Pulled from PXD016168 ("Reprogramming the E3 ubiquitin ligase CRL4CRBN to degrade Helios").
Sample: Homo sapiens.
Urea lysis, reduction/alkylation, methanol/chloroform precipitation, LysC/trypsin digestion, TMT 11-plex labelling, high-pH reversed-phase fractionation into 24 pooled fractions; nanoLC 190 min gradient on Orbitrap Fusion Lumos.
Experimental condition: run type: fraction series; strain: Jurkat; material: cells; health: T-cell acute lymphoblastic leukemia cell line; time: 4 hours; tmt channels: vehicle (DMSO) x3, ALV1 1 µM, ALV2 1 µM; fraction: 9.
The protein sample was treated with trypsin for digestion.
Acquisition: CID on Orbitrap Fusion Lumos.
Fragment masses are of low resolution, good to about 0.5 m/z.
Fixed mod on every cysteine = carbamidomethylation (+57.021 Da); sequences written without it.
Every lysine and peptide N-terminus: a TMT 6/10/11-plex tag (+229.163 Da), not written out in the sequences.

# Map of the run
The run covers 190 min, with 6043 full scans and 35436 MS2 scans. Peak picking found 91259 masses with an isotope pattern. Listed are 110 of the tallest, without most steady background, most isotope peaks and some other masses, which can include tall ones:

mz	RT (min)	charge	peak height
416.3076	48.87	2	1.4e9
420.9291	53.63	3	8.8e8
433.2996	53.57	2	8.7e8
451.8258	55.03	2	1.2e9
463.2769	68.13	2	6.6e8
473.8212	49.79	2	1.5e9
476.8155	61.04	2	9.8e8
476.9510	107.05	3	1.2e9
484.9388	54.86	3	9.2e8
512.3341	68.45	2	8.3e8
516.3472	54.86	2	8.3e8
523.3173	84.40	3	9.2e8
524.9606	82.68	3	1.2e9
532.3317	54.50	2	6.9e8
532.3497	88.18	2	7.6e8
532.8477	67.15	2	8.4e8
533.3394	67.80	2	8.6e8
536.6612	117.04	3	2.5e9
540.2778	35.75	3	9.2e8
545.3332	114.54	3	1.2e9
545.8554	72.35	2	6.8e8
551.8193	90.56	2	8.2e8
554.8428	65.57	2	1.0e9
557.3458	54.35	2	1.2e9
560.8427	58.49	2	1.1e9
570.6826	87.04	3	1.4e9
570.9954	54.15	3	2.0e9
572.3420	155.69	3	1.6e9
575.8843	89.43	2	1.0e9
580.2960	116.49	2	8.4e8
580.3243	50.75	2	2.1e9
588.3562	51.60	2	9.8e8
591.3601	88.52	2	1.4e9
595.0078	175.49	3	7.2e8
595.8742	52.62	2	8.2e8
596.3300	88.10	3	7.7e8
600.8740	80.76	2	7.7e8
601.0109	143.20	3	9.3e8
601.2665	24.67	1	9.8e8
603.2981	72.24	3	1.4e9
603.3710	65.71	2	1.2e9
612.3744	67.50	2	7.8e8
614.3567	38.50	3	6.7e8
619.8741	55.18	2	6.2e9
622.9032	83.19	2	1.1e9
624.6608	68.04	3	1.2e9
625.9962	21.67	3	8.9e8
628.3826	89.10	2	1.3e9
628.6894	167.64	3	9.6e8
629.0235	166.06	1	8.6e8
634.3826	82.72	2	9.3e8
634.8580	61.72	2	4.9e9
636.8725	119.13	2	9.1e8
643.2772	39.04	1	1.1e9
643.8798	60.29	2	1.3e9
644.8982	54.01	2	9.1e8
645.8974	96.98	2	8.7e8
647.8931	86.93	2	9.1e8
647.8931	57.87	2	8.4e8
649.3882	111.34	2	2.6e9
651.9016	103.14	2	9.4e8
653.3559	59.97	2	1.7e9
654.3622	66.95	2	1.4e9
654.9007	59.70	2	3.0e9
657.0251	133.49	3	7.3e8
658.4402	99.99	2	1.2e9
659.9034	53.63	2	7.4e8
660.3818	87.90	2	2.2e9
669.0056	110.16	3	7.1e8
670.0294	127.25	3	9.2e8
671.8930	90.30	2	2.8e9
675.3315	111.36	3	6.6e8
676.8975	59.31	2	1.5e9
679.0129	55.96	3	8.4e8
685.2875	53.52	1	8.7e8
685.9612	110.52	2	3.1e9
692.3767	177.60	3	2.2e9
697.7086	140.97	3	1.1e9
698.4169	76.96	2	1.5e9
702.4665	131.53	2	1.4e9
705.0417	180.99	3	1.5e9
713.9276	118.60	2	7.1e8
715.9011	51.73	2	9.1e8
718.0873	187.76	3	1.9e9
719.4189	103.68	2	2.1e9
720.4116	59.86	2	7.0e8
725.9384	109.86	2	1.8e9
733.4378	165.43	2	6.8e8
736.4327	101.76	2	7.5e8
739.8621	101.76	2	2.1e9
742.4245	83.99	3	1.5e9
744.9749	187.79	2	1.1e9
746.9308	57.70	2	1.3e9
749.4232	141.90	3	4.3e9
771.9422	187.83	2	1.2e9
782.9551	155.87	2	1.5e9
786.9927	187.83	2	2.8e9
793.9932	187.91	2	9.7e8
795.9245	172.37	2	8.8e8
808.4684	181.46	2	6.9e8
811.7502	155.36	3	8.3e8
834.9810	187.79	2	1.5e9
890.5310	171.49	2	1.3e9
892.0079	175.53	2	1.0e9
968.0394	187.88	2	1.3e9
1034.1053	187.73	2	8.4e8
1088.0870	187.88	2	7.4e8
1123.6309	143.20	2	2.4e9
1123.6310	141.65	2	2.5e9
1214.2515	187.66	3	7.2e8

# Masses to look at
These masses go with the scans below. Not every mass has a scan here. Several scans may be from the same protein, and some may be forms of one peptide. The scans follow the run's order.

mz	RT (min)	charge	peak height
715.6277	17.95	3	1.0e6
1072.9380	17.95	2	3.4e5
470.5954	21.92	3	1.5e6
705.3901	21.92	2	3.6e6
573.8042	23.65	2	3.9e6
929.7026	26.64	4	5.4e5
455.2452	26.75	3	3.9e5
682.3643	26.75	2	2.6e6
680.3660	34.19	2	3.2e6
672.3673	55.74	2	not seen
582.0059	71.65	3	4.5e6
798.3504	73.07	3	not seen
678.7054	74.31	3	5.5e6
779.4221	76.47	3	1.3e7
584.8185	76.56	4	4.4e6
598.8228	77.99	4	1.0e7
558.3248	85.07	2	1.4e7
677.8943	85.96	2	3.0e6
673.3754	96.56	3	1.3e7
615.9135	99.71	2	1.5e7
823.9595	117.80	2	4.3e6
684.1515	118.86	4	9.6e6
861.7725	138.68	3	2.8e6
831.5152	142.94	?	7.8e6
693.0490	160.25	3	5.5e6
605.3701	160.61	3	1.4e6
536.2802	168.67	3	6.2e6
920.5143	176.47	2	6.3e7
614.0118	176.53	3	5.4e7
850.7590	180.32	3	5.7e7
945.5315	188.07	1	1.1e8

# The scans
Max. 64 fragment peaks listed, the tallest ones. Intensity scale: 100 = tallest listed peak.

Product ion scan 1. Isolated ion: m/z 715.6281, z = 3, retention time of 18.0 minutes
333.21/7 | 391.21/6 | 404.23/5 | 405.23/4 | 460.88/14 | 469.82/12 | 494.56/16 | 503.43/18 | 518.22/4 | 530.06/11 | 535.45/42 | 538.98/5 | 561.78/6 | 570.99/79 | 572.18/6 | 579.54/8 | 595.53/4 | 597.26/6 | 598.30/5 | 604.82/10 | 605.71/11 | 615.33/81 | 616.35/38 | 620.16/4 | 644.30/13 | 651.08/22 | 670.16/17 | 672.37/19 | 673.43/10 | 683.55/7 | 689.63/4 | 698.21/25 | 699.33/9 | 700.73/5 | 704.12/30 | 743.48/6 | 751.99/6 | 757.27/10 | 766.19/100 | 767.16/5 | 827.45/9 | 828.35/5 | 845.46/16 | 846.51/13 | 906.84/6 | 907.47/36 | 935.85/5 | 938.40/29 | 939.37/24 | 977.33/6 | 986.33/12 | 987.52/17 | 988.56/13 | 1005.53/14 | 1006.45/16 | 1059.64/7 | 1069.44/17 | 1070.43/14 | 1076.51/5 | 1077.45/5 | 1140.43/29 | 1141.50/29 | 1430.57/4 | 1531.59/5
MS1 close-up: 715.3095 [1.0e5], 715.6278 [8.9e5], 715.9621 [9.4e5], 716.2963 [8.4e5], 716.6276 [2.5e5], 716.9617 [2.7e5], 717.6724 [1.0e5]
Peak annotations: 333.21 is y3 +GTR; 404.23 is y4 +A; 518.22 is y5 +N; 615.33 is y6 +P; 845.46 is y8 +ET; 1005.53 is y9 +C; 503.43 is y9(2+); 1076.51 is y10 +A; 538.98 is y10(2+); 938.40 is b6; 469.82 is b6(2+); 1069.44 is b7 +M; 535.45 is b7(2+); 1140.43 is b8 +A; 570.99 is b8(2+); 651.08 is b9(2+) +C; 766.19 is b11(2+) +ET; 906.84 is b14(2+) +PNA; 935.85 is b15(2+) +G; 986.33 is b16(2+) +T; 597.26 is y6-H2O; 827.45 is y8-H2O; 987.52 is y9-H2O; 561.78 is b8-H2O(2+); 757.27 is b11-H2O(2+) or b11-NH3(2+); 616.35 is y6 isotope; 828.35 is y8-H2O isotope; 1070.43 is b7 isotope
Likeliest peptide: DCCGSEMACETPNAGTR, almost certain
From: DDB1- and CUL4-associated factor 5 (DCAF5, Q96JK2)

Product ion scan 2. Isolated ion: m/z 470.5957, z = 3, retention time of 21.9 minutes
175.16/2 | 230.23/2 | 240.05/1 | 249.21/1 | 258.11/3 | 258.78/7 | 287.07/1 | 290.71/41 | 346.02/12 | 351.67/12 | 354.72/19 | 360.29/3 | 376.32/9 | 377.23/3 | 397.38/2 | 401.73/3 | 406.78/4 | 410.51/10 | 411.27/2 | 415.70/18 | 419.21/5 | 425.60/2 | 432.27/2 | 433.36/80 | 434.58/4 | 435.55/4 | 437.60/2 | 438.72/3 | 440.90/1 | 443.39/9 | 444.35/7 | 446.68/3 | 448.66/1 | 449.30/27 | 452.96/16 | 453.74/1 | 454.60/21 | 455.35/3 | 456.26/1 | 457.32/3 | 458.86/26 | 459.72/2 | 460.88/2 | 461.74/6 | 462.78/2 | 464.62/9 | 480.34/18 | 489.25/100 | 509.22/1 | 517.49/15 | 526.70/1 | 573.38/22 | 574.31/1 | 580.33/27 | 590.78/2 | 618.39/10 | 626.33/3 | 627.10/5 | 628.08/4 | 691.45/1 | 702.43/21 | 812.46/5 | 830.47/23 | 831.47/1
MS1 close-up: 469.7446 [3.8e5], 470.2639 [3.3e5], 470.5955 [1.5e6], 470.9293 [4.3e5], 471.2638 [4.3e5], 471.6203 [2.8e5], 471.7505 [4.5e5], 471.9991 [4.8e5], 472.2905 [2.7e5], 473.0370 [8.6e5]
Peak annotations: 376.32 is y1 +K; 433.36 is y2 +G; 580.33 is y3 +M[+15.9949]; 290.71 is y3(2+); 354.72 is y4(2+) +Q; 419.21 is y5(2+) +E; 444.35 is b2 +TL; 573.38 is b3 +E; 702.43 is b4 +E; 351.67 is b4(2+); 830.47 is b5 +Q; 415.70 is b5(2+); 489.25 is b6(2+) +M[+15.9949]; 812.46 is b5-H2O; 406.78 is b5-H2O(2+); 480.34 is b6-H2O(2+); 464.62 is precursor-H2O(3+); 574.31 is b3 isotope; 831.47 is b5 isotope
Likeliest peptide: TLEEQM[+15.9949]GK, almost certain
From: Small subunit processome component 20 homolog (UTP20, O75691)

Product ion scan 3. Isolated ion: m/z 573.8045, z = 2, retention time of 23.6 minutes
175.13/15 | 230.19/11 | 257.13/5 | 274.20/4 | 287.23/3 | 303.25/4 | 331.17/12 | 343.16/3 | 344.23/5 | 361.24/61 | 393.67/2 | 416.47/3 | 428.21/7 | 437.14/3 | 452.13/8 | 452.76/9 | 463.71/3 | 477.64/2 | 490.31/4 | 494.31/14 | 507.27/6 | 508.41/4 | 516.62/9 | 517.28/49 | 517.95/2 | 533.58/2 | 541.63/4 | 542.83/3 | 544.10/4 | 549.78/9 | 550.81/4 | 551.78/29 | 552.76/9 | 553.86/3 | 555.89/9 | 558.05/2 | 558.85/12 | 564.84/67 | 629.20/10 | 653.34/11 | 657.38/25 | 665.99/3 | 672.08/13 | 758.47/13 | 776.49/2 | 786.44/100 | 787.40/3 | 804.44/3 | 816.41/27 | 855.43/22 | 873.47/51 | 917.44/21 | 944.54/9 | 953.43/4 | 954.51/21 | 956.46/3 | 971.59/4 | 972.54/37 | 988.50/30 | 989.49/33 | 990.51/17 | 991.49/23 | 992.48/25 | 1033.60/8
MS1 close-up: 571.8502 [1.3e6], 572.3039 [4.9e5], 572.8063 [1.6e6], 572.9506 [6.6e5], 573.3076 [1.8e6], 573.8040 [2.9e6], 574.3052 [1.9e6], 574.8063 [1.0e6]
Peak annotations: 175.13 is y1 +R; 274.20 is y2 +V; 361.24 is y3 +S; 490.31 is y4 +E; 653.34 is y5 +Y; 816.41 is y6 +Y; 331.17 is b1 +T; 494.31 is b2 +Y; 657.38 is b3 +Y; 786.44 is b4 +E; 873.47 is b5 +S; 972.54 is b6 +V; 257.13 is y2-NH3; 343.16 is y3-H2O; 344.23 is y3-NH3; 855.43 is b5-H2O; 954.51 is b6-H2O; 303.25 is a1; 944.54 is a6; 564.84 is precursor-H2O(2+); 787.40 is b4 isotope
Likeliest peptide: TYYESVR, almost certain
From: Msx2-interacting protein (SPEN, Q96T58)

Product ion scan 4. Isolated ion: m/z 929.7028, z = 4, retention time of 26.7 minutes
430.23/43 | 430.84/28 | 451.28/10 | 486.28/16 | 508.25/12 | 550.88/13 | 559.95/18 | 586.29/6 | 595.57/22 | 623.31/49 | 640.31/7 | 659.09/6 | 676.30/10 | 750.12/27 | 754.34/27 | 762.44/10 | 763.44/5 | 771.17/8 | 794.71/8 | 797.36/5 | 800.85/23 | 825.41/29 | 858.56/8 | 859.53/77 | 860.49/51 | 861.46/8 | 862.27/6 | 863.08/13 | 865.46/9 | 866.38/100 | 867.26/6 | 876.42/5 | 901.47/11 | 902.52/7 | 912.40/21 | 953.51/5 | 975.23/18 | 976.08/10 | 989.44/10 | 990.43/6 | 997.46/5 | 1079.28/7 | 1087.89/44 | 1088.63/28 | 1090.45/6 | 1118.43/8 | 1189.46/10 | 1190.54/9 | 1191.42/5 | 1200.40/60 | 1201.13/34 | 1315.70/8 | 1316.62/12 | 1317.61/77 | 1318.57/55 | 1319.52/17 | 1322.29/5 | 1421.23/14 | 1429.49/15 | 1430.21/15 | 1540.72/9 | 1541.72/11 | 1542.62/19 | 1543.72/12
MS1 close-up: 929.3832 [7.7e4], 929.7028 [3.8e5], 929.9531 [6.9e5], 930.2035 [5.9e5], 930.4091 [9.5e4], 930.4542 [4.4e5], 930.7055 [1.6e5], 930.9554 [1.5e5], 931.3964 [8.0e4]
Peak annotations: 762.44 is y5; 859.53 is y6 +P; 430.23 is y6(2+); 750.12 is y12(2+); 975.23 is y16(2+); 1087.89 is y18(2+) +PQ; 1200.40 is y20(2+) +PQ; 989.44 is b8; 1118.43 is b9 +E; 559.95 is b9(2+); 1189.46 is b10 +A; 1317.61 is b11 +Q; 1542.62 is b13 +PQ; 1429.49 is b25(2+); 1090.45 is a9; 763.44 is y5 isotope; 990.43 is b8 isotope; 1190.54 is b10 isotope; 1318.57 is b11 isotope; 1543.72 is b13 isotope
Likeliest peptide: DGGGENTEEAQPQPQPQPQPQAQSQPPSSN[+0.9840]K, more likely than not
From: Serine/threonine-protein phosphatase 2A 56 kDa regulatory subunit delta isoform (PPP2R5D, Q14738), if the peptide is right

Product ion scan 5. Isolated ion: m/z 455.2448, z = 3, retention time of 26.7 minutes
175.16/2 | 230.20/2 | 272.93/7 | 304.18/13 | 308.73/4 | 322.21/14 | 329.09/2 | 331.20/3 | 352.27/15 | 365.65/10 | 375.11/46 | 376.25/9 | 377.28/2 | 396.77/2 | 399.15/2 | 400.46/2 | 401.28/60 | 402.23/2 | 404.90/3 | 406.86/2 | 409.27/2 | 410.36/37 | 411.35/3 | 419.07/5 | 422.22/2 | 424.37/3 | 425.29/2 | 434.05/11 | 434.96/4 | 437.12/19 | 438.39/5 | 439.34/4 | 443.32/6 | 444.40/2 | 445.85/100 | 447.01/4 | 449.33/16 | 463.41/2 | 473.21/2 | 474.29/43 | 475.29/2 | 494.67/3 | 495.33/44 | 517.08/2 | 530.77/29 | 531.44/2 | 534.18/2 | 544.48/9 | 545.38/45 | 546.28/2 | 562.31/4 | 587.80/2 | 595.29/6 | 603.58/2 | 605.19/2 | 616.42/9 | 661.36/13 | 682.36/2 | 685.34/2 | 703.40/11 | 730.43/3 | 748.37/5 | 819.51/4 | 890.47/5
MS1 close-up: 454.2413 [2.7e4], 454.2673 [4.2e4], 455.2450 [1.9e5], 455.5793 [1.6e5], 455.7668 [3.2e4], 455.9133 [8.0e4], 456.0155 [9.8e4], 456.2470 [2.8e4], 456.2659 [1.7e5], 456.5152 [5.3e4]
Peak annotations: 175.16 is y1 +R; 304.18 is y2 +E; 474.29 is y4 +VA; 545.38 is y5 +A; 616.42 is y6 +A; 308.73 is y6(2+); 703.40 is y7 +S; 352.27 is y7(2+); 562.31 is b3 +CAT; 661.36 is b4 +V; 748.37 is b5 +S; 819.51 is b6 +A; 410.36 is b6(2+); 890.47 is b7 +A; 445.85 is b7(2+); 495.33 is b8(2+) +V; 530.77 is b9(2+) +A; 595.29 is b10(2+) +E; 730.43 is b5-H2O; 365.65 is b5-H2O(2+); 375.11 is y3 or b5(2+); 401.28 is b6-H2O(2+) or y8(2+); 449.33 is precursor-H2O(3+); 475.29 is y4 isotope; 546.28 is y5 isotope
Likeliest peptide: CATVSAAVAER, almost certain
From: Testis-specific Y-encoded-like protein 1 (TSPYL1, Q9H0U9)

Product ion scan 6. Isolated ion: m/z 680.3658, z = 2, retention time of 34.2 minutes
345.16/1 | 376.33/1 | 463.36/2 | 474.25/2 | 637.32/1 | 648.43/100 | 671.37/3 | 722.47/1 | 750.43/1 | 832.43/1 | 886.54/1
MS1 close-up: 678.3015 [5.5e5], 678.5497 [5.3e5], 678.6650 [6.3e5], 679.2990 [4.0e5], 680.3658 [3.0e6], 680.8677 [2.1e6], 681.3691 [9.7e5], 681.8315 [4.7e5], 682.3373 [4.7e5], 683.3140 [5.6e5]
Peak annotations: 376.33 is y1 +K; 463.36 is y2 +S; 474.25 is b2 +DE; 637.32 is b3 +Y; 750.43 is b4 +I; 671.37 is precursor-H2O(2+)
Likeliest peptide: DEYIM[+15.9949]SK, highly likely
From: Serine/threonine-protein kinase Chk2 (CHEK2, O96017)

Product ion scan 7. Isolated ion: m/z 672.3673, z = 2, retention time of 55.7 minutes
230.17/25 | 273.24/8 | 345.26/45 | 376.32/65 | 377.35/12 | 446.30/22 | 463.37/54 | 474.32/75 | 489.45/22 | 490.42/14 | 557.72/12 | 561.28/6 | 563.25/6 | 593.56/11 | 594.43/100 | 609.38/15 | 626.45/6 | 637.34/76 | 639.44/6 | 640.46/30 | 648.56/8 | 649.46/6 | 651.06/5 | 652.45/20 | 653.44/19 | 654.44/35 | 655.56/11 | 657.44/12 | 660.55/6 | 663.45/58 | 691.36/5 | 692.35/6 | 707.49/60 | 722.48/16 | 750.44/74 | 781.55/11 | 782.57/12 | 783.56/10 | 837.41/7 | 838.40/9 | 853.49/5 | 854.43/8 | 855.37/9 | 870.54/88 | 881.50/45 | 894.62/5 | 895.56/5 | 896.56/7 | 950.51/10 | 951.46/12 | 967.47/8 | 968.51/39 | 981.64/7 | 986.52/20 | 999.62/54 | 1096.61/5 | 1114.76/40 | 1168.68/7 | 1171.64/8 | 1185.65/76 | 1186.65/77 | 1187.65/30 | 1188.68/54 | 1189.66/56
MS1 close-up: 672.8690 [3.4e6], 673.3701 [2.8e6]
Relative to scan 6, the neutral mass is about 16.00 Da lighter. Shared peaks include scan 6's b2, b3, b4, y1 and y2.
Peak annotations: 376.32 is y1 +K; 463.37 is y2 +S; 594.43 is y3 +M; 707.49 is y4 +I; 870.54 is y5 +Y; 999.62 is y6 +E; 345.26 is b1 +D; 474.32 is b2 +E; 637.34 is b3 +Y; 750.44 is b4 +I; 881.50 is b5 +M; 968.51 is b6 +S; 981.64 is y6-H2O; 950.51 is b6-H2O; 609.38 is a3; 722.48 is a4; 446.30 is a2 or y2-NH3; 663.45 is precursor-H2O(2+); 377.35 is y1 isotope
Likeliest peptide: DEYIMSK, almost certain
From: Serine/threonine-protein kinase Chk2 (CHEK2, O96017)

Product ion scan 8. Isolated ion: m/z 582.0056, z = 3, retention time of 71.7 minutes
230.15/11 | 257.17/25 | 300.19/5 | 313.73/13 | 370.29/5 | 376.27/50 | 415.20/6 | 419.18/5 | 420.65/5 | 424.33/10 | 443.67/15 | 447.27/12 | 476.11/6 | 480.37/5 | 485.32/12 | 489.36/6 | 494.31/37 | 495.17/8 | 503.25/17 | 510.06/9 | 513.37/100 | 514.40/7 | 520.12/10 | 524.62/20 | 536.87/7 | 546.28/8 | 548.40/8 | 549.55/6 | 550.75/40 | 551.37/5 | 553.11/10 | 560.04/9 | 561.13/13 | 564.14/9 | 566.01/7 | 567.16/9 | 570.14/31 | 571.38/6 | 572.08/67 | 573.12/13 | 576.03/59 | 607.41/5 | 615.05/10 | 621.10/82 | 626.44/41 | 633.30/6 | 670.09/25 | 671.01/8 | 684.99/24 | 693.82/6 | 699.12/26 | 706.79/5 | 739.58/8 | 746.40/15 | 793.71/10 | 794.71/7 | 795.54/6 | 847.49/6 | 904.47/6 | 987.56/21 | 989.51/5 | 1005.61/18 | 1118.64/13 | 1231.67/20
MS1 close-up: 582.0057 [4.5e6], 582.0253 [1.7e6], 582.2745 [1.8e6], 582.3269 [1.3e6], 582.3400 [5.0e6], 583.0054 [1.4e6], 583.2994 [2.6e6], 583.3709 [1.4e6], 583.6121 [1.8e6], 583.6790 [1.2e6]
Peak annotations: 376.27 is y1 +K; 513.37 is y2 +H; 257.17 is y2(2+); 626.44 is y3 +L; 313.73 is y3(2+); 739.58 is y4 +L; 370.29 is y4(2+); 230.15 is b2(2+) +DN; 546.28 is b3 +S; 633.30 is b4 +S; 746.40 is b5 +L; 847.49 is b6 +T; 424.33 is b6(2+); 904.47 is b7 +G; 1005.61 is b8 +T; 503.25 is b8(2+); 1118.64 is b9 +L; 560.04 is b9(2+); 1231.67 is b10 +L; 684.99 is b11(2+) +H; 415.20 is b6-H2O(2+); 443.67 is b7-H2O(2+); 987.56 is b8-H2O; 494.31 is b8-H2O(2+); 550.75 is b9-H2O(2+); 607.41 is b10-H2O(2+); 576.03 is precursor-H2O(3+); 514.40 is y2 isotope
Likeliest peptide: DNSSLTGTLLHK, almost certain
From: DDB1- and CUL4-associated factor 5 (DCAF5, Q96JK2)

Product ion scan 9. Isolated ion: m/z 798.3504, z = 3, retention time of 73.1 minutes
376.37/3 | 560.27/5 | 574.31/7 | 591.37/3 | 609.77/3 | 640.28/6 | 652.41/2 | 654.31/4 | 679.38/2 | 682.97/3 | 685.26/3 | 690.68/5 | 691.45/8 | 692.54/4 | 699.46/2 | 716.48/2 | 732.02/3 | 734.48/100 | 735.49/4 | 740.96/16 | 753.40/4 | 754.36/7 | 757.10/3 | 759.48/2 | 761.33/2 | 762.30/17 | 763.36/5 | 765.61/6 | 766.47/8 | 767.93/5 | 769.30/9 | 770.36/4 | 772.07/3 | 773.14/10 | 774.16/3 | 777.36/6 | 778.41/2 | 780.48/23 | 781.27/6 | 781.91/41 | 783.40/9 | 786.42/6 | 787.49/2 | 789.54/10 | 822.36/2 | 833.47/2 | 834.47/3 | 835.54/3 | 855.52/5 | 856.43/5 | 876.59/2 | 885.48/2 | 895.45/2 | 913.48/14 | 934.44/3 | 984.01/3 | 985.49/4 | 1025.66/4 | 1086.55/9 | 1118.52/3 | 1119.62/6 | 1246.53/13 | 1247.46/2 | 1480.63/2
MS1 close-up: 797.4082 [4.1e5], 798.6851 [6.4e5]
Peak annotations: 856.43 is y7; 985.49 is y8 +E; 1086.55 is y9 +T; 1246.53 is y10 +C; 1480.63 is y12 +PH; 740.96 is y12(2+); 652.41 is b4; 753.40 is b5 +T; 913.48 is b6 +C; 654.31 is b9(2+) +PHC; 769.30 is b11(2+) +TE; 679.38 is y6-NH3; 895.45 is b6-H2O; 1247.46 is y10 isotope
Likeliest peptide: MSGFTCPHCTECTSVFSR, highly likely
From: Cytosolic Fe-S cluster assembly factor NUBP2 (NUBP2, Q9Y5Y2)

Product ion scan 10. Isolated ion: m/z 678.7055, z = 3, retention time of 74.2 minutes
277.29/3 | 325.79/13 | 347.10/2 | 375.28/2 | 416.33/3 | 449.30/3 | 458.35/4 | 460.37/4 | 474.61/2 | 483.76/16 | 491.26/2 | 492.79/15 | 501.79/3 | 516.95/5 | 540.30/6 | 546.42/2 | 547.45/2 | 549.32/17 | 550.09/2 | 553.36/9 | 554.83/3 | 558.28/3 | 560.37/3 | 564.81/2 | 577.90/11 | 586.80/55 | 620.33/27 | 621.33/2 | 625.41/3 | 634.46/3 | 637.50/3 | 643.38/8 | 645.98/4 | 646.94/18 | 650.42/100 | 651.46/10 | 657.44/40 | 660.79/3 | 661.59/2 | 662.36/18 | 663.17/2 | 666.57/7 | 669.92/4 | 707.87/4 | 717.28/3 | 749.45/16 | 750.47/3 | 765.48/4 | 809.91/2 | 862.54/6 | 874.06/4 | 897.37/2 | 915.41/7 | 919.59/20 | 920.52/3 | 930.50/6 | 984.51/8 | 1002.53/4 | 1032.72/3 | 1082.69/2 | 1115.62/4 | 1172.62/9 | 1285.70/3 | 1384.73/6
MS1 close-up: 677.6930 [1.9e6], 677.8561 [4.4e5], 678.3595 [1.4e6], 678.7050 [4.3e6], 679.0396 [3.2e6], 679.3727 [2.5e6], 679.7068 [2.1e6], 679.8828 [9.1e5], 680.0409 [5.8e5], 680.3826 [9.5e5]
Peak annotations: 416.33 is y3 +QIR; 553.36 is y4 +H; 277.29 is y4(2+); 650.42 is y5 +P; 325.79 is y5(2+); 749.45 is y6 +V; 375.28 is y6(2+); 862.54 is y7 +L; 919.59 is y8 +G; 460.37 is y8(2+); 1032.72 is y9 +L; 516.95 is y9(2+); 560.37 is y10(2+) +S; 707.87 is y13(2+) +PPT; 491.26 is b2 +M[+15.9949]N; 620.33 is b3 +E; 717.28 is b4 +P; 915.41 is b6 +PT; 1002.53 is b7 +S; 1115.62 is b8 +L; 558.28 is b8(2+); 1172.62 is b9 +G; 586.80 is b9(2+); 1285.70 is b10 +L; 643.38 is b10(2+); 1384.73 is b11 +V; 874.06 is b14(2+) +PHQ; 930.50 is b15(2+) +I; 897.37 is b6-H2O; 984.51 is b7-H2O; 549.32 is b8-H2O(2+); 577.90 is b9-H2O(2+); 634.46 is b10-H2O(2+); 621.33 is b3 isotope; 651.46 is y5 isotope; 750.47 is y6 isotope; 920.52 is y8 isotope
Likeliest peptide: M[+15.9949]NEPPTSLGLVPHQIR, almost certain
From: Ubiquitin-like modifier-activating enzyme ATG7 (ATG7, O95352)

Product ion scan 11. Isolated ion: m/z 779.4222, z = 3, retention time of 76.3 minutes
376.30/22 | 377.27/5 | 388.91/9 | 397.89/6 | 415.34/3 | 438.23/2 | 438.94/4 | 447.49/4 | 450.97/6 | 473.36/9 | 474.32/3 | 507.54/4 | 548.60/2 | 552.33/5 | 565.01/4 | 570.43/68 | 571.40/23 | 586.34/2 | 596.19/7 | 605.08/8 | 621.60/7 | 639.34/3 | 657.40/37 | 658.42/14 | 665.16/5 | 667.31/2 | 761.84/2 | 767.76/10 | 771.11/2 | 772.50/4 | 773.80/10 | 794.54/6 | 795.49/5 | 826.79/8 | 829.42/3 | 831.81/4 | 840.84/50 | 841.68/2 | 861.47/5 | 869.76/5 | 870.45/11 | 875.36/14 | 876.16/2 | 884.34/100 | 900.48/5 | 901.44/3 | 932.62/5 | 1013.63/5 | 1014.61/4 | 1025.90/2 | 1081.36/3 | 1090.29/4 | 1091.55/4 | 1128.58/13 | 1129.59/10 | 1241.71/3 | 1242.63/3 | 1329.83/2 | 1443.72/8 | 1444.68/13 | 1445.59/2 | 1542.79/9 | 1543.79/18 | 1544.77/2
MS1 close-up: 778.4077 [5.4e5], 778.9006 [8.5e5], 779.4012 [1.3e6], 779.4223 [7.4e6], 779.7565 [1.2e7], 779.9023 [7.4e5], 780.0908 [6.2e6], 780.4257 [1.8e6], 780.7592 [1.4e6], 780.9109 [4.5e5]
Peak annotations: 376.30 is y1 +K; 473.36 is y2 +P; 570.43 is y3 +P; 657.40 is y4 +S; 794.54 is y5 +H; 447.49 is y6(2+) +V; 605.08 is y9(2+) +LSD; 586.34 is b4; 772.50 is b6 +GE; 829.42 is b7 +G; 900.48 is b8 +A; 1013.63 is b9 +L; 507.54 is b9(2+); 1128.58 is b10 +D; 1241.71 is b11 +L; 1443.72 is b13 +SD; 1542.79 is b14 +V; 840.84 is b15(2+) +H; 884.34 is b16(2+) +S; 932.62 is b17(2+) +P; 552.33 is y3-H2O; 639.34 is y4-H2O; 377.27 is y1 isotope; 474.32 is y2 isotope; 571.40 is y3 isotope; 658.42 is y4 isotope; 901.44 is b8 isotope; 1014.61 is b9 isotope; 1129.59 is b10 isotope; 1242.63 is b11 isotope
Likeliest peptide: GPTTGEGALDLSDVHSPPK, almost certain
From: Centrosomal protein 43 (CEP43, O95684)

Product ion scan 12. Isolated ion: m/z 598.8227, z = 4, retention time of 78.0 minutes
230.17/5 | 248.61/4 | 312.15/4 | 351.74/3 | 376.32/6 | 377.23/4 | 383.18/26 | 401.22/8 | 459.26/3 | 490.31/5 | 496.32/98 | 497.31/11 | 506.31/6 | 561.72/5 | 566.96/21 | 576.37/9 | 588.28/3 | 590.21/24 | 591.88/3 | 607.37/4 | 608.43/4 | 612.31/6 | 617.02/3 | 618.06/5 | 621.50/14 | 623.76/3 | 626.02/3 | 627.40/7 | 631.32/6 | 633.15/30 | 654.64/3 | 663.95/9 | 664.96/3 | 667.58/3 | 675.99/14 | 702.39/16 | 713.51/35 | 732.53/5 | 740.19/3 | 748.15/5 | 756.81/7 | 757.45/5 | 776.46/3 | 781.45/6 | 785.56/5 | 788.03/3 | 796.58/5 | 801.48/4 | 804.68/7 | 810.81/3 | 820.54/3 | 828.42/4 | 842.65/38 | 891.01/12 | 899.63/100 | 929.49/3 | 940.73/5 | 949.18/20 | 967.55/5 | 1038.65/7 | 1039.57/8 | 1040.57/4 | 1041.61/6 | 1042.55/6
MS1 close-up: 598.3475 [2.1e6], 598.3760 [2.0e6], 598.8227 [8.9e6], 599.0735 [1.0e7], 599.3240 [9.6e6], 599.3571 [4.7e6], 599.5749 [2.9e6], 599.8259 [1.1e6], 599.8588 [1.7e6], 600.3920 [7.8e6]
Peak annotations: 312.15 is y2 +HR; 383.18 is y3 +A; 496.32 is y4 +L; 607.37 is y11(2+); 675.99 is y12(2+) +H; 732.53 is y13(2+) +L; 796.58 is y14(2+) +Q; 459.26 is b2 +ND; 631.32 is b4 +TA; 702.39 is b5 +A; 801.48 is b6 +V; 929.49 is b7 +Q; 590.21 is b9(2+) +LH; 663.95 is b10(2+) +F; 713.51 is b11(2+) +V; 785.56 is b13(2+) +SG; 842.65 is b14(2+) +N; 899.63 is b15(2+) +N; 949.18 is b16(2+) +V; 497.31 is y4 isotope
Likeliest peptide: NDTAAVQLHFVSGNNVLAHR, almost certain
From: Msx2-interacting protein (SPEN, Q96T58)

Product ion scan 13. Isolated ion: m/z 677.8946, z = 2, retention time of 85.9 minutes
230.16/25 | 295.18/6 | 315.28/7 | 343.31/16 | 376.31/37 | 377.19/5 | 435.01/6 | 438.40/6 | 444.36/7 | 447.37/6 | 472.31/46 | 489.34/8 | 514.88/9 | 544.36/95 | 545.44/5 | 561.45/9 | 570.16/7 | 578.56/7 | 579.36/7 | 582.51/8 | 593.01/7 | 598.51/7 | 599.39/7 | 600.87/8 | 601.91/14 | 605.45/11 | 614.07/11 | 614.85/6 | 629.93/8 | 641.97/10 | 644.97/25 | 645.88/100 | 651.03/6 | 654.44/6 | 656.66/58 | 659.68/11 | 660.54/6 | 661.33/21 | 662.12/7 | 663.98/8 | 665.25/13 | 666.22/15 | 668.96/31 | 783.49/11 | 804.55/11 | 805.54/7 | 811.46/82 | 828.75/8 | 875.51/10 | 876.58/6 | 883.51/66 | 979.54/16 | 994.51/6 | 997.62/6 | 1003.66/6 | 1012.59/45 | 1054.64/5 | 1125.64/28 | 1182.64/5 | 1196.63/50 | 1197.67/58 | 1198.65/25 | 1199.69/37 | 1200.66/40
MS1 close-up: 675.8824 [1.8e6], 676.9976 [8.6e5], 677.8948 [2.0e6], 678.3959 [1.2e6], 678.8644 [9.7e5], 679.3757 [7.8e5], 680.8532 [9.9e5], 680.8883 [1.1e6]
Peak annotations: 376.31 is y1 +K; 447.37 is y2 +A; 544.36 is y3 +P; 994.51 is y7; 811.46 is b5; 979.54 is b7 +PA; 783.49 is a5; 668.96 is precursor-H2O(2+); 377.19 is y1 isotope; 545.44 is y3 isotope
Likeliest peptide: MSSYLPAK, less likely
From: Collagen alpha-1(XIX) chain (COL19A1, Q14993), if the peptide is right

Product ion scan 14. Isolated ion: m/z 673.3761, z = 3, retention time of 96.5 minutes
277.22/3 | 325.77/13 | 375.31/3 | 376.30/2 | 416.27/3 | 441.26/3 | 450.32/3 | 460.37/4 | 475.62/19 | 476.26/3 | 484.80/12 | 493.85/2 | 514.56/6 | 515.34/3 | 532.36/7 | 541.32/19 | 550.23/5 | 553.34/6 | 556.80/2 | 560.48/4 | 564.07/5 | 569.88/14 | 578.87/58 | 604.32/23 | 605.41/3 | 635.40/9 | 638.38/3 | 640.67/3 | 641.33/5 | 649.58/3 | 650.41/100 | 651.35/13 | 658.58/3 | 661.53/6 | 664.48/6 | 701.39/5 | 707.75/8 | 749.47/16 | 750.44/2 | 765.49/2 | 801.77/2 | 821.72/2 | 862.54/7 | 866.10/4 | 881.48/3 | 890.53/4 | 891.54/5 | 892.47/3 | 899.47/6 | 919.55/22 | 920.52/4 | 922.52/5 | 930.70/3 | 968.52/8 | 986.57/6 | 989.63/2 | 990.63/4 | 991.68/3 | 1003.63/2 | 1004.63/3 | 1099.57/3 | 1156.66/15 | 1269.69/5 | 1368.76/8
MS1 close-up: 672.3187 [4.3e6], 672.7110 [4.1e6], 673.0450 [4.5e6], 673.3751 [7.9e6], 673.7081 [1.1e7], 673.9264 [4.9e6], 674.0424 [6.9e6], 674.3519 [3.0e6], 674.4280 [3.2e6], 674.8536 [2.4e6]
Against scan 10, the neutral mass is about 15.99 Da lighter. Shared peaks include scan 10's y5(2+), y6, y6(2+), y7, y8, y8(2+), y10(2+) and y13(2+). Shifted by that mass: that scan's b3 to 604.32, b4 to 701.39, b6 to 899.47, b7 to 986.57, b8 to 1099.57.
Peak annotations: 416.27 is y3 +QIR; 553.34 is y4 +H; 277.22 is y4(2+); 650.41 is y5 +P; 325.77 is y5(2+); 749.47 is y6 +V; 375.31 is y6(2+); 862.54 is y7 +L; 919.55 is y8 +G; 460.37 is y8(2+); 560.48 is y10(2+) +SL; 707.75 is y13(2+) +PPT; 604.32 is b3 +MNE; 701.39 is b4 +P; 899.47 is b6 +PT; 986.57 is b7 +S; 1099.57 is b8 +L; 1156.66 is b9 +G; 578.87 is b9(2+); 1269.69 is b10 +L; 635.40 is b10(2+); 1368.76 is b11 +V; 866.10 is b14(2+) +PHQ; 922.52 is b15(2+) +I; 881.48 is b6-H2O; 968.52 is b7-H2O; 541.32 is b8-H2O(2+); 569.88 is b9-H2O(2+); 605.41 is b3 isotope; 651.35 is y5 isotope; 750.44 is y6 isotope; 920.52 is y8 isotope
Likeliest peptide: MNEPPTSLGLVPHQIR, almost certain
From: Ubiquitin-like modifier-activating enzyme ATG7 (ATG7, O95352)

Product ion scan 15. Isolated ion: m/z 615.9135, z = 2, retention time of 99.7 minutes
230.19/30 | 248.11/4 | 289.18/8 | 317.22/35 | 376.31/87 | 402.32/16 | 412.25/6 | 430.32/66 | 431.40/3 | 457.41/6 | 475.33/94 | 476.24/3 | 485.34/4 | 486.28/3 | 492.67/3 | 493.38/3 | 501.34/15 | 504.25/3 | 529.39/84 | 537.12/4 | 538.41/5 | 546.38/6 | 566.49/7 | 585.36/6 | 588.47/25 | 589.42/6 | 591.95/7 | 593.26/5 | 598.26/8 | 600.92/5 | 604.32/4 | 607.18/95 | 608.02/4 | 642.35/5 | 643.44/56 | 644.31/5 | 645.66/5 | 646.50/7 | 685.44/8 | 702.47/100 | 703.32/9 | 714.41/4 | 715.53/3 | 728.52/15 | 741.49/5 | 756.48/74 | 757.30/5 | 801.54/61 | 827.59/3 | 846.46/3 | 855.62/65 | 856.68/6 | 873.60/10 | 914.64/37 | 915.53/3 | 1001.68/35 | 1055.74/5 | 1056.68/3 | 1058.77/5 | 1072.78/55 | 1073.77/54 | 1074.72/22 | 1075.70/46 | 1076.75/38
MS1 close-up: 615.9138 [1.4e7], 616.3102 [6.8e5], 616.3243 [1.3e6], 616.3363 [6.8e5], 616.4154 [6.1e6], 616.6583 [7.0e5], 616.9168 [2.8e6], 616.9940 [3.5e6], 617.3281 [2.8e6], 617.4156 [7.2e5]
Peak annotations: 376.31 is y1 +K; 475.33 is y2 +V; 588.47 is y3 +I; 702.47 is y4 +N; 801.54 is y5 +V; 914.64 is y6 +L; 317.22 is b1 +S; 430.32 is b2 +L; 529.39 is b3 +V; 643.44 is b4 +N; 756.48 is b5 +I; 855.62 is b6 +V; 457.41 is y2-H2O; 685.44 is y4-NH3; 412.25 is b2-H2O; 289.18 is a1; 402.32 is a2; 501.34 is a3; 728.52 is a5; 827.59 is a6; 607.18 is precursor-H2O(2+); 431.40 is b2 isotope; 476.24 is y2 isotope; 589.42 is y3 isotope; 644.31 is b4 isotope; 703.32 is y4 isotope; 757.30 is b5 isotope; 856.68 is b6 isotope; 915.53 is y6 isotope
Likeliest peptide: SLVNIVK, almost certain
From: FAST kinase domain-containing protein 5, mitochondrial (FASTKD5, Q7L8L6)

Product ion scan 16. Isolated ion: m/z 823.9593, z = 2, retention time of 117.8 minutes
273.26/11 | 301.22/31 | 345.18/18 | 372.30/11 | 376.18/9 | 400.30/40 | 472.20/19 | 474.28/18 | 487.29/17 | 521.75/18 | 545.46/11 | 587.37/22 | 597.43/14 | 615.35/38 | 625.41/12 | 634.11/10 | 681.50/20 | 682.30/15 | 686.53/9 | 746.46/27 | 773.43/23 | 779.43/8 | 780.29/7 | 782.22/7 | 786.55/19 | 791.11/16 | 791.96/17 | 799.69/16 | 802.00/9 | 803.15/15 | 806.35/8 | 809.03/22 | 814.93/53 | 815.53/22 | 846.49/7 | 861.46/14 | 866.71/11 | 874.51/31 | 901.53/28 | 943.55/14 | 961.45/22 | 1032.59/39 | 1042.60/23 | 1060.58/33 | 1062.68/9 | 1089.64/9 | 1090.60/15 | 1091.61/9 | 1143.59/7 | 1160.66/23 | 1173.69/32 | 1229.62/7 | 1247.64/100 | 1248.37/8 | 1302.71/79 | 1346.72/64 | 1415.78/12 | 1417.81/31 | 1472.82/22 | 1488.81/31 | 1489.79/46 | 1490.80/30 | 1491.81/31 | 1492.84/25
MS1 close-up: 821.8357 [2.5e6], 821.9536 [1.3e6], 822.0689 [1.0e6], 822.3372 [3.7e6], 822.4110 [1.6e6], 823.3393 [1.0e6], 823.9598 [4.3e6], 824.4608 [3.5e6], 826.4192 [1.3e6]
Peak annotations: 345.18 is y3 +LGR; 474.28 is y4 +E; 587.37 is y5 +I; 686.53 is y6 +V; 773.43 is y7 +S; 901.53 is y8 +Q; 1032.59 is y9 +M; 1160.66 is y10 +Q; 1247.64 is y11 +S; 1346.72 is y12 +V; 301.22 is b1 +A; 400.30 is b2 +V; 487.29 is b3 +S; 615.35 is b4 +Q; 746.46 is b5 +M; 874.51 is b6 +Q; 961.45 is b7 +S; 1060.58 is b8 +V; 1173.69 is b9 +I; 1302.71 is b10 +E; 1415.78 is b11 +L; 1472.82 is b12 +G; 1143.59 is y10-NH3; 1229.62 is y11-H2O; 597.43 is b4-H2O; 943.55 is b7-H2O; 1042.60 is b8-H2O; 273.26 is a1; 372.30 is a2; 846.49 is a6; 814.93 is precursor-H2O(2+)
Likeliest peptide: AVSQMQSVIELGR, almost certain
From: Isoleucine--tRNA ligase, cytoplasmic (IARS1, P41252)

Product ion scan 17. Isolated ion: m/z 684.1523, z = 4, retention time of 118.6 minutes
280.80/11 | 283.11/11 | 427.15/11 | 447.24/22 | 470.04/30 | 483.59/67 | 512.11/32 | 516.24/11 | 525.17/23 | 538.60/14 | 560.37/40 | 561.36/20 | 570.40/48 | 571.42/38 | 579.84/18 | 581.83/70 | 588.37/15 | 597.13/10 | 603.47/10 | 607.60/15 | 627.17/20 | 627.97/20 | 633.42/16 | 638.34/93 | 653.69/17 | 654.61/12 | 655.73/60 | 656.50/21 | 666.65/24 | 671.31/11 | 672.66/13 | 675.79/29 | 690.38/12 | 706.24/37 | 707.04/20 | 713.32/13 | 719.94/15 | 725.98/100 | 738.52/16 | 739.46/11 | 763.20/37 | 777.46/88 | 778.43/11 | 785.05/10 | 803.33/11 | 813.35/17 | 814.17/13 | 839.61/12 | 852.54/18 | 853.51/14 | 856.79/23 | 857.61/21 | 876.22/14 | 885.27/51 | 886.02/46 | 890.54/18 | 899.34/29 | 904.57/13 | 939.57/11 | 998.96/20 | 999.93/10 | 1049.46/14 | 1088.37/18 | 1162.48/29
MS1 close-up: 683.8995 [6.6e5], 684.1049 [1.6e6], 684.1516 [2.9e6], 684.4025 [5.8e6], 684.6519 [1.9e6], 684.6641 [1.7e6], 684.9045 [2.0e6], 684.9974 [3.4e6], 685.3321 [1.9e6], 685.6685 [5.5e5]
Peak annotations: 560.37 is y3 +PSK; 280.80 is y3(2+); 470.04 is y7(2+); 538.60 is y8(2+) +H; 706.24 is y11(2+) +TPH; 813.35 is y13(2+) +TL; 856.79 is y14(2+) +S; 885.27 is y15(2+) +G; 998.96 is y17(2+) +NL; 570.40 is b3 +VLQ; 738.52 is b5 +PA; 852.54 is b6 +N; 713.32 is b12(2+); 561.36 is y3 isotope
Likeliest peptide: VLQPANLGSTLTPHHPPALPSK, almost certain
From: Msx2-interacting protein (SPEN, Q96T58)

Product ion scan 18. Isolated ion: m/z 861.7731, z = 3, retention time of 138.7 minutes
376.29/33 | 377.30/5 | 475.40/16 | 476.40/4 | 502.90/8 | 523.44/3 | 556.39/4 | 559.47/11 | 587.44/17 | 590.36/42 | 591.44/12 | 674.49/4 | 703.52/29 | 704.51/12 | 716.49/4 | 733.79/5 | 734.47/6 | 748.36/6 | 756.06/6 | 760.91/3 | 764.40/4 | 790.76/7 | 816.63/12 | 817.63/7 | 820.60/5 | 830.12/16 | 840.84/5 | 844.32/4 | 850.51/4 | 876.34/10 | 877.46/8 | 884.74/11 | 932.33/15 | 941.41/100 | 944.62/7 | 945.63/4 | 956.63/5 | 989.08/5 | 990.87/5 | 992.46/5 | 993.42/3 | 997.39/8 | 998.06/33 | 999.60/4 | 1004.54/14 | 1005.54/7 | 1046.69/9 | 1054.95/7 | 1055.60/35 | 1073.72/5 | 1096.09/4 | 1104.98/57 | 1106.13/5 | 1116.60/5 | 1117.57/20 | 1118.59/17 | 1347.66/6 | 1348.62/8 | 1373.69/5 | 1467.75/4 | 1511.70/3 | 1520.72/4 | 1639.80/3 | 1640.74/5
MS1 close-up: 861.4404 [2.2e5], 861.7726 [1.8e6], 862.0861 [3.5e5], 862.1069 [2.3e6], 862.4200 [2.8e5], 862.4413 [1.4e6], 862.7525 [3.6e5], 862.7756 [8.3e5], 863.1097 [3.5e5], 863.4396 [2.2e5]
Peak annotations: 376.29 is y1 +K; 475.40 is y2 +V; 590.36 is y3 +D; 703.52 is y4 +L; 816.63 is y5 +L; 944.62 is y6 +Q; 1073.72 is y7 +E; 748.36 is b4; 876.34 is b5 +Q; 1004.54 is b6 +Q; 1117.57 is b7 +L; 559.47 is b7(2+); 1347.66 is b9 +N[+0.9840]D; 674.49 is b9(2+); 756.06 is b10(2+) +Y; 1639.80 is b11 +E; 820.60 is b11(2+); 884.74 is b12(2+) +Q; 941.41 is b13(2+) +L; 1054.95 is b15(2+) +LD; 1104.98 is b16(2+) +V; 932.33 is b13-H2O(2+) or b13-NH3(2+); 377.30 is y1 isotope; 476.40 is y2 isotope; 591.44 is y3 isotope; 704.51 is y4 isotope; 817.63 is y5 isotope; 945.63 is y6 isotope; 1005.54 is b6 isotope; 1118.59 is b7 isotope
Likeliest peptide: DQM[+15.9949]QQQLN[+0.9840]DYEQLLDVK, highly likely
From: Lamin-B1 (LMNB1, P20700)

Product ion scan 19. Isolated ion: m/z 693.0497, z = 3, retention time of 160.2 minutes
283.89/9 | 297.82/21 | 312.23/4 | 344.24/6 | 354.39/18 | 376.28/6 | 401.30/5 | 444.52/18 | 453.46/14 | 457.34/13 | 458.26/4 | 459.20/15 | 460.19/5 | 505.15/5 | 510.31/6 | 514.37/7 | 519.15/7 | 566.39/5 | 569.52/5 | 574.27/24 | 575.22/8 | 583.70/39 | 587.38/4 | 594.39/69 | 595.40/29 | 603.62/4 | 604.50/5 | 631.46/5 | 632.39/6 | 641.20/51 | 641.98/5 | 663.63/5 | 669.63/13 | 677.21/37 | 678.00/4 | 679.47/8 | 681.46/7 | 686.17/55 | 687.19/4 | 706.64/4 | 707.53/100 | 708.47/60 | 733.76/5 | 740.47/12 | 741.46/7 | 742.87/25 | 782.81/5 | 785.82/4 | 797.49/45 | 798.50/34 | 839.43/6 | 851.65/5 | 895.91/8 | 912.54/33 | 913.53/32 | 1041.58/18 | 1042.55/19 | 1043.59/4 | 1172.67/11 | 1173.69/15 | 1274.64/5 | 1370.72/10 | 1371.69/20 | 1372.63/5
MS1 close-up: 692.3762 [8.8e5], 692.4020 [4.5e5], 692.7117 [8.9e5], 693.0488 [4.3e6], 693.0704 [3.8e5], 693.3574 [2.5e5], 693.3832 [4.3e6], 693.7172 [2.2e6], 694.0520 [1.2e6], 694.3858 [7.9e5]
Peak annotations: 401.30 is y3 +ILR; 514.37 is y4 +L; 740.47 is y6 +PE; 797.49 is y7 +G; 912.54 is y8 +N[+0.9840]; 1041.58 is y9 +E; 1172.67 is y10 +M; 1370.72 is y12 +PT; 686.17 is y12(2+); 742.87 is y13(2+) +I; 344.24 is b1 +N; 457.34 is b2 +L; 594.39 is b3 +H; 297.82 is b3(2+); 707.53 is b4 +I; 354.39 is b4(2+); 453.46 is b6(2+) +PT; 583.70 is b8(2+) +ME; 641.20 is b9(2+) +N[+0.9840]; 669.63 is b10(2+) +G; 444.52 is b6-H2O(2+); 574.27 is b8-H2O(2+); 566.39 is a3; 679.47 is a4; 458.26 is b2 isotope; 595.40 is b3 isotope; 708.47 is b4 isotope
Likeliest peptide: NLHIPTMEN[+0.9840]GPELILR, almost certain
From: Branched-chain-amino-acid aminotransferase, mitochondrial (BCAT2, O15382)

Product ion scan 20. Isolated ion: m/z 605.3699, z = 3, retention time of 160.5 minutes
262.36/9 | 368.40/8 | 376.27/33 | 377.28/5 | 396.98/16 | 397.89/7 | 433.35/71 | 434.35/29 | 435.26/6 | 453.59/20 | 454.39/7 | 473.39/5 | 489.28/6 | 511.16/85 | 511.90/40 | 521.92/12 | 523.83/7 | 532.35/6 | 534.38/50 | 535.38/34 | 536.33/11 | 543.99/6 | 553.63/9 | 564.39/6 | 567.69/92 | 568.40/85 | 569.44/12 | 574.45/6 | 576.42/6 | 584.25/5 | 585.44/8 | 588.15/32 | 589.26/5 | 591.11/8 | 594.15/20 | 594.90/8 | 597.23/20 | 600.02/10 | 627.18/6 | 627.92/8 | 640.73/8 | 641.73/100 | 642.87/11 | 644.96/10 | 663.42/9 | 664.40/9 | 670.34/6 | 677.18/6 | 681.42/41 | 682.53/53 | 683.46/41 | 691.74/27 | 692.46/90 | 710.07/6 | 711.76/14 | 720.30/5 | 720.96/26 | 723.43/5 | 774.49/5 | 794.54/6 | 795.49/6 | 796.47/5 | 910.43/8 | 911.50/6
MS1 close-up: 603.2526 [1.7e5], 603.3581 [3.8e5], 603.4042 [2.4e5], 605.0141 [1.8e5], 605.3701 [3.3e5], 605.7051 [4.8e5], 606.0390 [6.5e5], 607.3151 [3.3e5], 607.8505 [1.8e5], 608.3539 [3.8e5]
Peak annotations: 376.27 is y1 +K; 473.39 is y2 +P; 511.16 is y7(2+); 567.69 is y8(2+) +L; 681.42 is b4; 794.54 is b5 +L; 568.40 is y3-H2O; 663.42 is b4-H2O; 377.28 is y1 isotope; 569.44 is y3-H2O isotope
Likeliest peptide: NISHLISAYLPK, more likely than not
From: Small subunit processome component 20 homolog (UTP20, O75691), if the peptide is right

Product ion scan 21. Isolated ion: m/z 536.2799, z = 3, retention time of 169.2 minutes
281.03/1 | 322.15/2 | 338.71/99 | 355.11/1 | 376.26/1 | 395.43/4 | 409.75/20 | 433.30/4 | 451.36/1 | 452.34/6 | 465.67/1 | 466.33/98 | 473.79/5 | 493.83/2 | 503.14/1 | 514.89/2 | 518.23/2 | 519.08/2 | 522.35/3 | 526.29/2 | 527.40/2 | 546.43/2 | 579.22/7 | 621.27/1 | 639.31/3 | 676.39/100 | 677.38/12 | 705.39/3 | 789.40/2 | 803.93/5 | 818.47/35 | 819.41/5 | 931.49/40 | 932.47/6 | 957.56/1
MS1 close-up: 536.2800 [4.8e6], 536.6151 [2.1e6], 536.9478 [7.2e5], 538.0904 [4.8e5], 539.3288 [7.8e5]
Peak annotations: 522.35 is y4; 676.39 is y6 +PG; 338.71 is y6(2+); 395.43 is y7(2+) +I; 705.39 is b3 +WCE; 818.47 is b4 +L; 409.75 is b4(2+); 931.49 is b5 +I; 466.33 is b5(2+); 514.89 is b6(2+) +P; 433.30 is y3-H2O; 819.41 is b4 isotope; 932.47 is b5 isotope
Likeliest peptide: WCELIPGAEFR, almost certain
From: Translation initiation factor eIF2 assembly protein (CDC123, O75794)

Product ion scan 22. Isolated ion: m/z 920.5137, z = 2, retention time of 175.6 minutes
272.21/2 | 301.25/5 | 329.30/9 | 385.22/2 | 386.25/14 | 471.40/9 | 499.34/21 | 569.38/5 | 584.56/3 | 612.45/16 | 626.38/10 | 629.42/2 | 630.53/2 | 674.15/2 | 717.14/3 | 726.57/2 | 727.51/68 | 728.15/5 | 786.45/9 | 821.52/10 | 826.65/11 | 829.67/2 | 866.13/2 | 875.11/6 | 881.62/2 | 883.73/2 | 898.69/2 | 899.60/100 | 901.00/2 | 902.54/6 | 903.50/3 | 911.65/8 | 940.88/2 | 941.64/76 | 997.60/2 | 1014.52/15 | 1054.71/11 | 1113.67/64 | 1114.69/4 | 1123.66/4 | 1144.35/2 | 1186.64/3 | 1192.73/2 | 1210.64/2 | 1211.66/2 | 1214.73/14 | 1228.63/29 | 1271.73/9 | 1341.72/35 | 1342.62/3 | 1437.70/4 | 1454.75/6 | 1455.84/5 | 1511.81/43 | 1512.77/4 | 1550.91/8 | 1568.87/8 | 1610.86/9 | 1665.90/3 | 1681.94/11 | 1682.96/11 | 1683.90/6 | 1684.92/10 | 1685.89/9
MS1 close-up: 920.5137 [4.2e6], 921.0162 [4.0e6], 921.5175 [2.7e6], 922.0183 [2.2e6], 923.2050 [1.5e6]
Peak annotations: 272.21 is y2 +PR; 385.22 is y3 +I; 569.38 is y5 +PS; 626.38 is y6 +G; 786.45 is y7 +C; 899.60 is y8 +L; 1014.52 is y9 +D; 1113.67 is y10 +V; 1228.63 is y11 +D; 1341.72 is y12 +L; 1454.75 is y13 +I; 728.15 is y13(2+); 1511.81 is y14 +G; 329.30 is b1 +V; 386.25 is b2 +G; 499.34 is b3 +I; 612.45 is b4 +L; 727.51 is b5 +D; 826.65 is b6 +V; 941.64 is b7 +D; 1054.71 is b8 +L; 1214.73 is b9 +C; 1271.73 is b10 +G; 1455.84 is b12 +PS; 1568.87 is b13 +I; 1665.90 is b14 +P; 881.62 is y8-H2O; 1210.64 is y11-H2O; 1550.91 is b13-H2O; 301.25 is a1; 471.40 is a3; 584.56 is a4; 1186.64 is a9; 911.65 is precursor-H2O(2+); 1114.69 is y10 isotope; 1342.62 is y12 isotope; 1512.77 is y14 isotope
Likeliest peptide: VGILDVDLCGPSIPR, almost certain
From: Cytosolic Fe-S cluster assembly factor NUBP2 (NUBP2, Q9Y5Y2)

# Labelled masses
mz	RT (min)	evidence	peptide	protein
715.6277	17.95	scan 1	DCCGSEMACETPNAGTR	DCAF5
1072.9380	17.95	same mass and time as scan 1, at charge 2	DCCGSEMACETPNAGTR	DCAF5
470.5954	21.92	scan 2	TLEEQM[+15.9949]GK	UTP20
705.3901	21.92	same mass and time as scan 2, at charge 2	TLEEQM[+15.9949]GK	UTP20
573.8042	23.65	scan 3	TYYESVR	SPEN
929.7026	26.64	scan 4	DGGGENTEEAQPQPQPQPQPQAQSQPPSSN[+0.9840]K (uncertain)	PPP2R5D, if the peptide is right
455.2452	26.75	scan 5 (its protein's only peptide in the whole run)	CATVSAAVAER	TSPYL1 (rests on one peptide)
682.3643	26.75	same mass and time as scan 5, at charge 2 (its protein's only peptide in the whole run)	CATVSAAVAER	TSPYL1 (rests on one peptide)
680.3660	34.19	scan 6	DEYIM[+15.9949]SK	CHEK2
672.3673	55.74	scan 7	DEYIMSK	CHEK2
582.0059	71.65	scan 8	DNSSLTGTLLHK	DCAF5
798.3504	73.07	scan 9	MSGFTCPHCTECTSVFSR	NUBP2
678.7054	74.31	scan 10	M[+15.9949]NEPPTSLGLVPHQIR	ATG7
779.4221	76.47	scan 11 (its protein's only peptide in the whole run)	GPTTGEGALDLSDVHSPPK	CEP43 (rests on one peptide)
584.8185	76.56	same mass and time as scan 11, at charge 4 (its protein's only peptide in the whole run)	GPTTGEGALDLSDVHSPPK	CEP43 (rests on one peptide)
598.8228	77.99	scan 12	NDTAAVQLHFVSGNNVLAHR	SPEN
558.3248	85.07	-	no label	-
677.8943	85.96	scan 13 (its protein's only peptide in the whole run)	MSSYLPAK (only a guess)	COL19A1, if the peptide is right (rests on one peptide)
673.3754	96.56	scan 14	MNEPPTSLGLVPHQIR	ATG7
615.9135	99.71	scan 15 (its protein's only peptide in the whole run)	SLVNIVK	FASTKD5 (rests on one peptide)
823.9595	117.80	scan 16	AVSQMQSVIELGR	IARS1
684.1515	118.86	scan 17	VLQPANLGSTLTPHHPPALPSK	SPEN
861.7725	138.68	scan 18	DQM[+15.9949]QQQLN[+0.9840]DYEQLLDVK	LMNB1
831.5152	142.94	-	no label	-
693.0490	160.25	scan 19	NLHIPTMEN[+0.9840]GPELILR	BCAT2
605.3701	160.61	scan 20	NISHLISAYLPK (uncertain)	UTP20, if the peptide is right
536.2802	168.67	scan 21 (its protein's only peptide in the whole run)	WCELIPGAEFR	CDC123 (rests on one peptide)
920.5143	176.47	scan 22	VGILDVDLCGPSIPR	NUBP2
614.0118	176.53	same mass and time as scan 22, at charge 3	VGILDVDLCGPSIPR	NUBP2
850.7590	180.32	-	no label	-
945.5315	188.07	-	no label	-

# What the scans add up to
- Scans 1 and 8: 2 peptides of DDB1- and CUL4-associated factor 5 (DCAF5, Q96JK2). These scans cover residues 870-898 of its 942 residues.
- Scans 3, 12 and 17: 3 peptides of Msx2-interacting protein (SPEN, Q96T58). These scans cover residues 631-637, 2972-2993 and 3517-3536 of its 3664 residues.
- Scans 9 and 22: 2 peptides of Cytosolic Fe-S cluster assembly factor NUBP2 (NUBP2, Q9Y5Y2). These scans cover residues 46-60 and 191-208 of its 271 residues.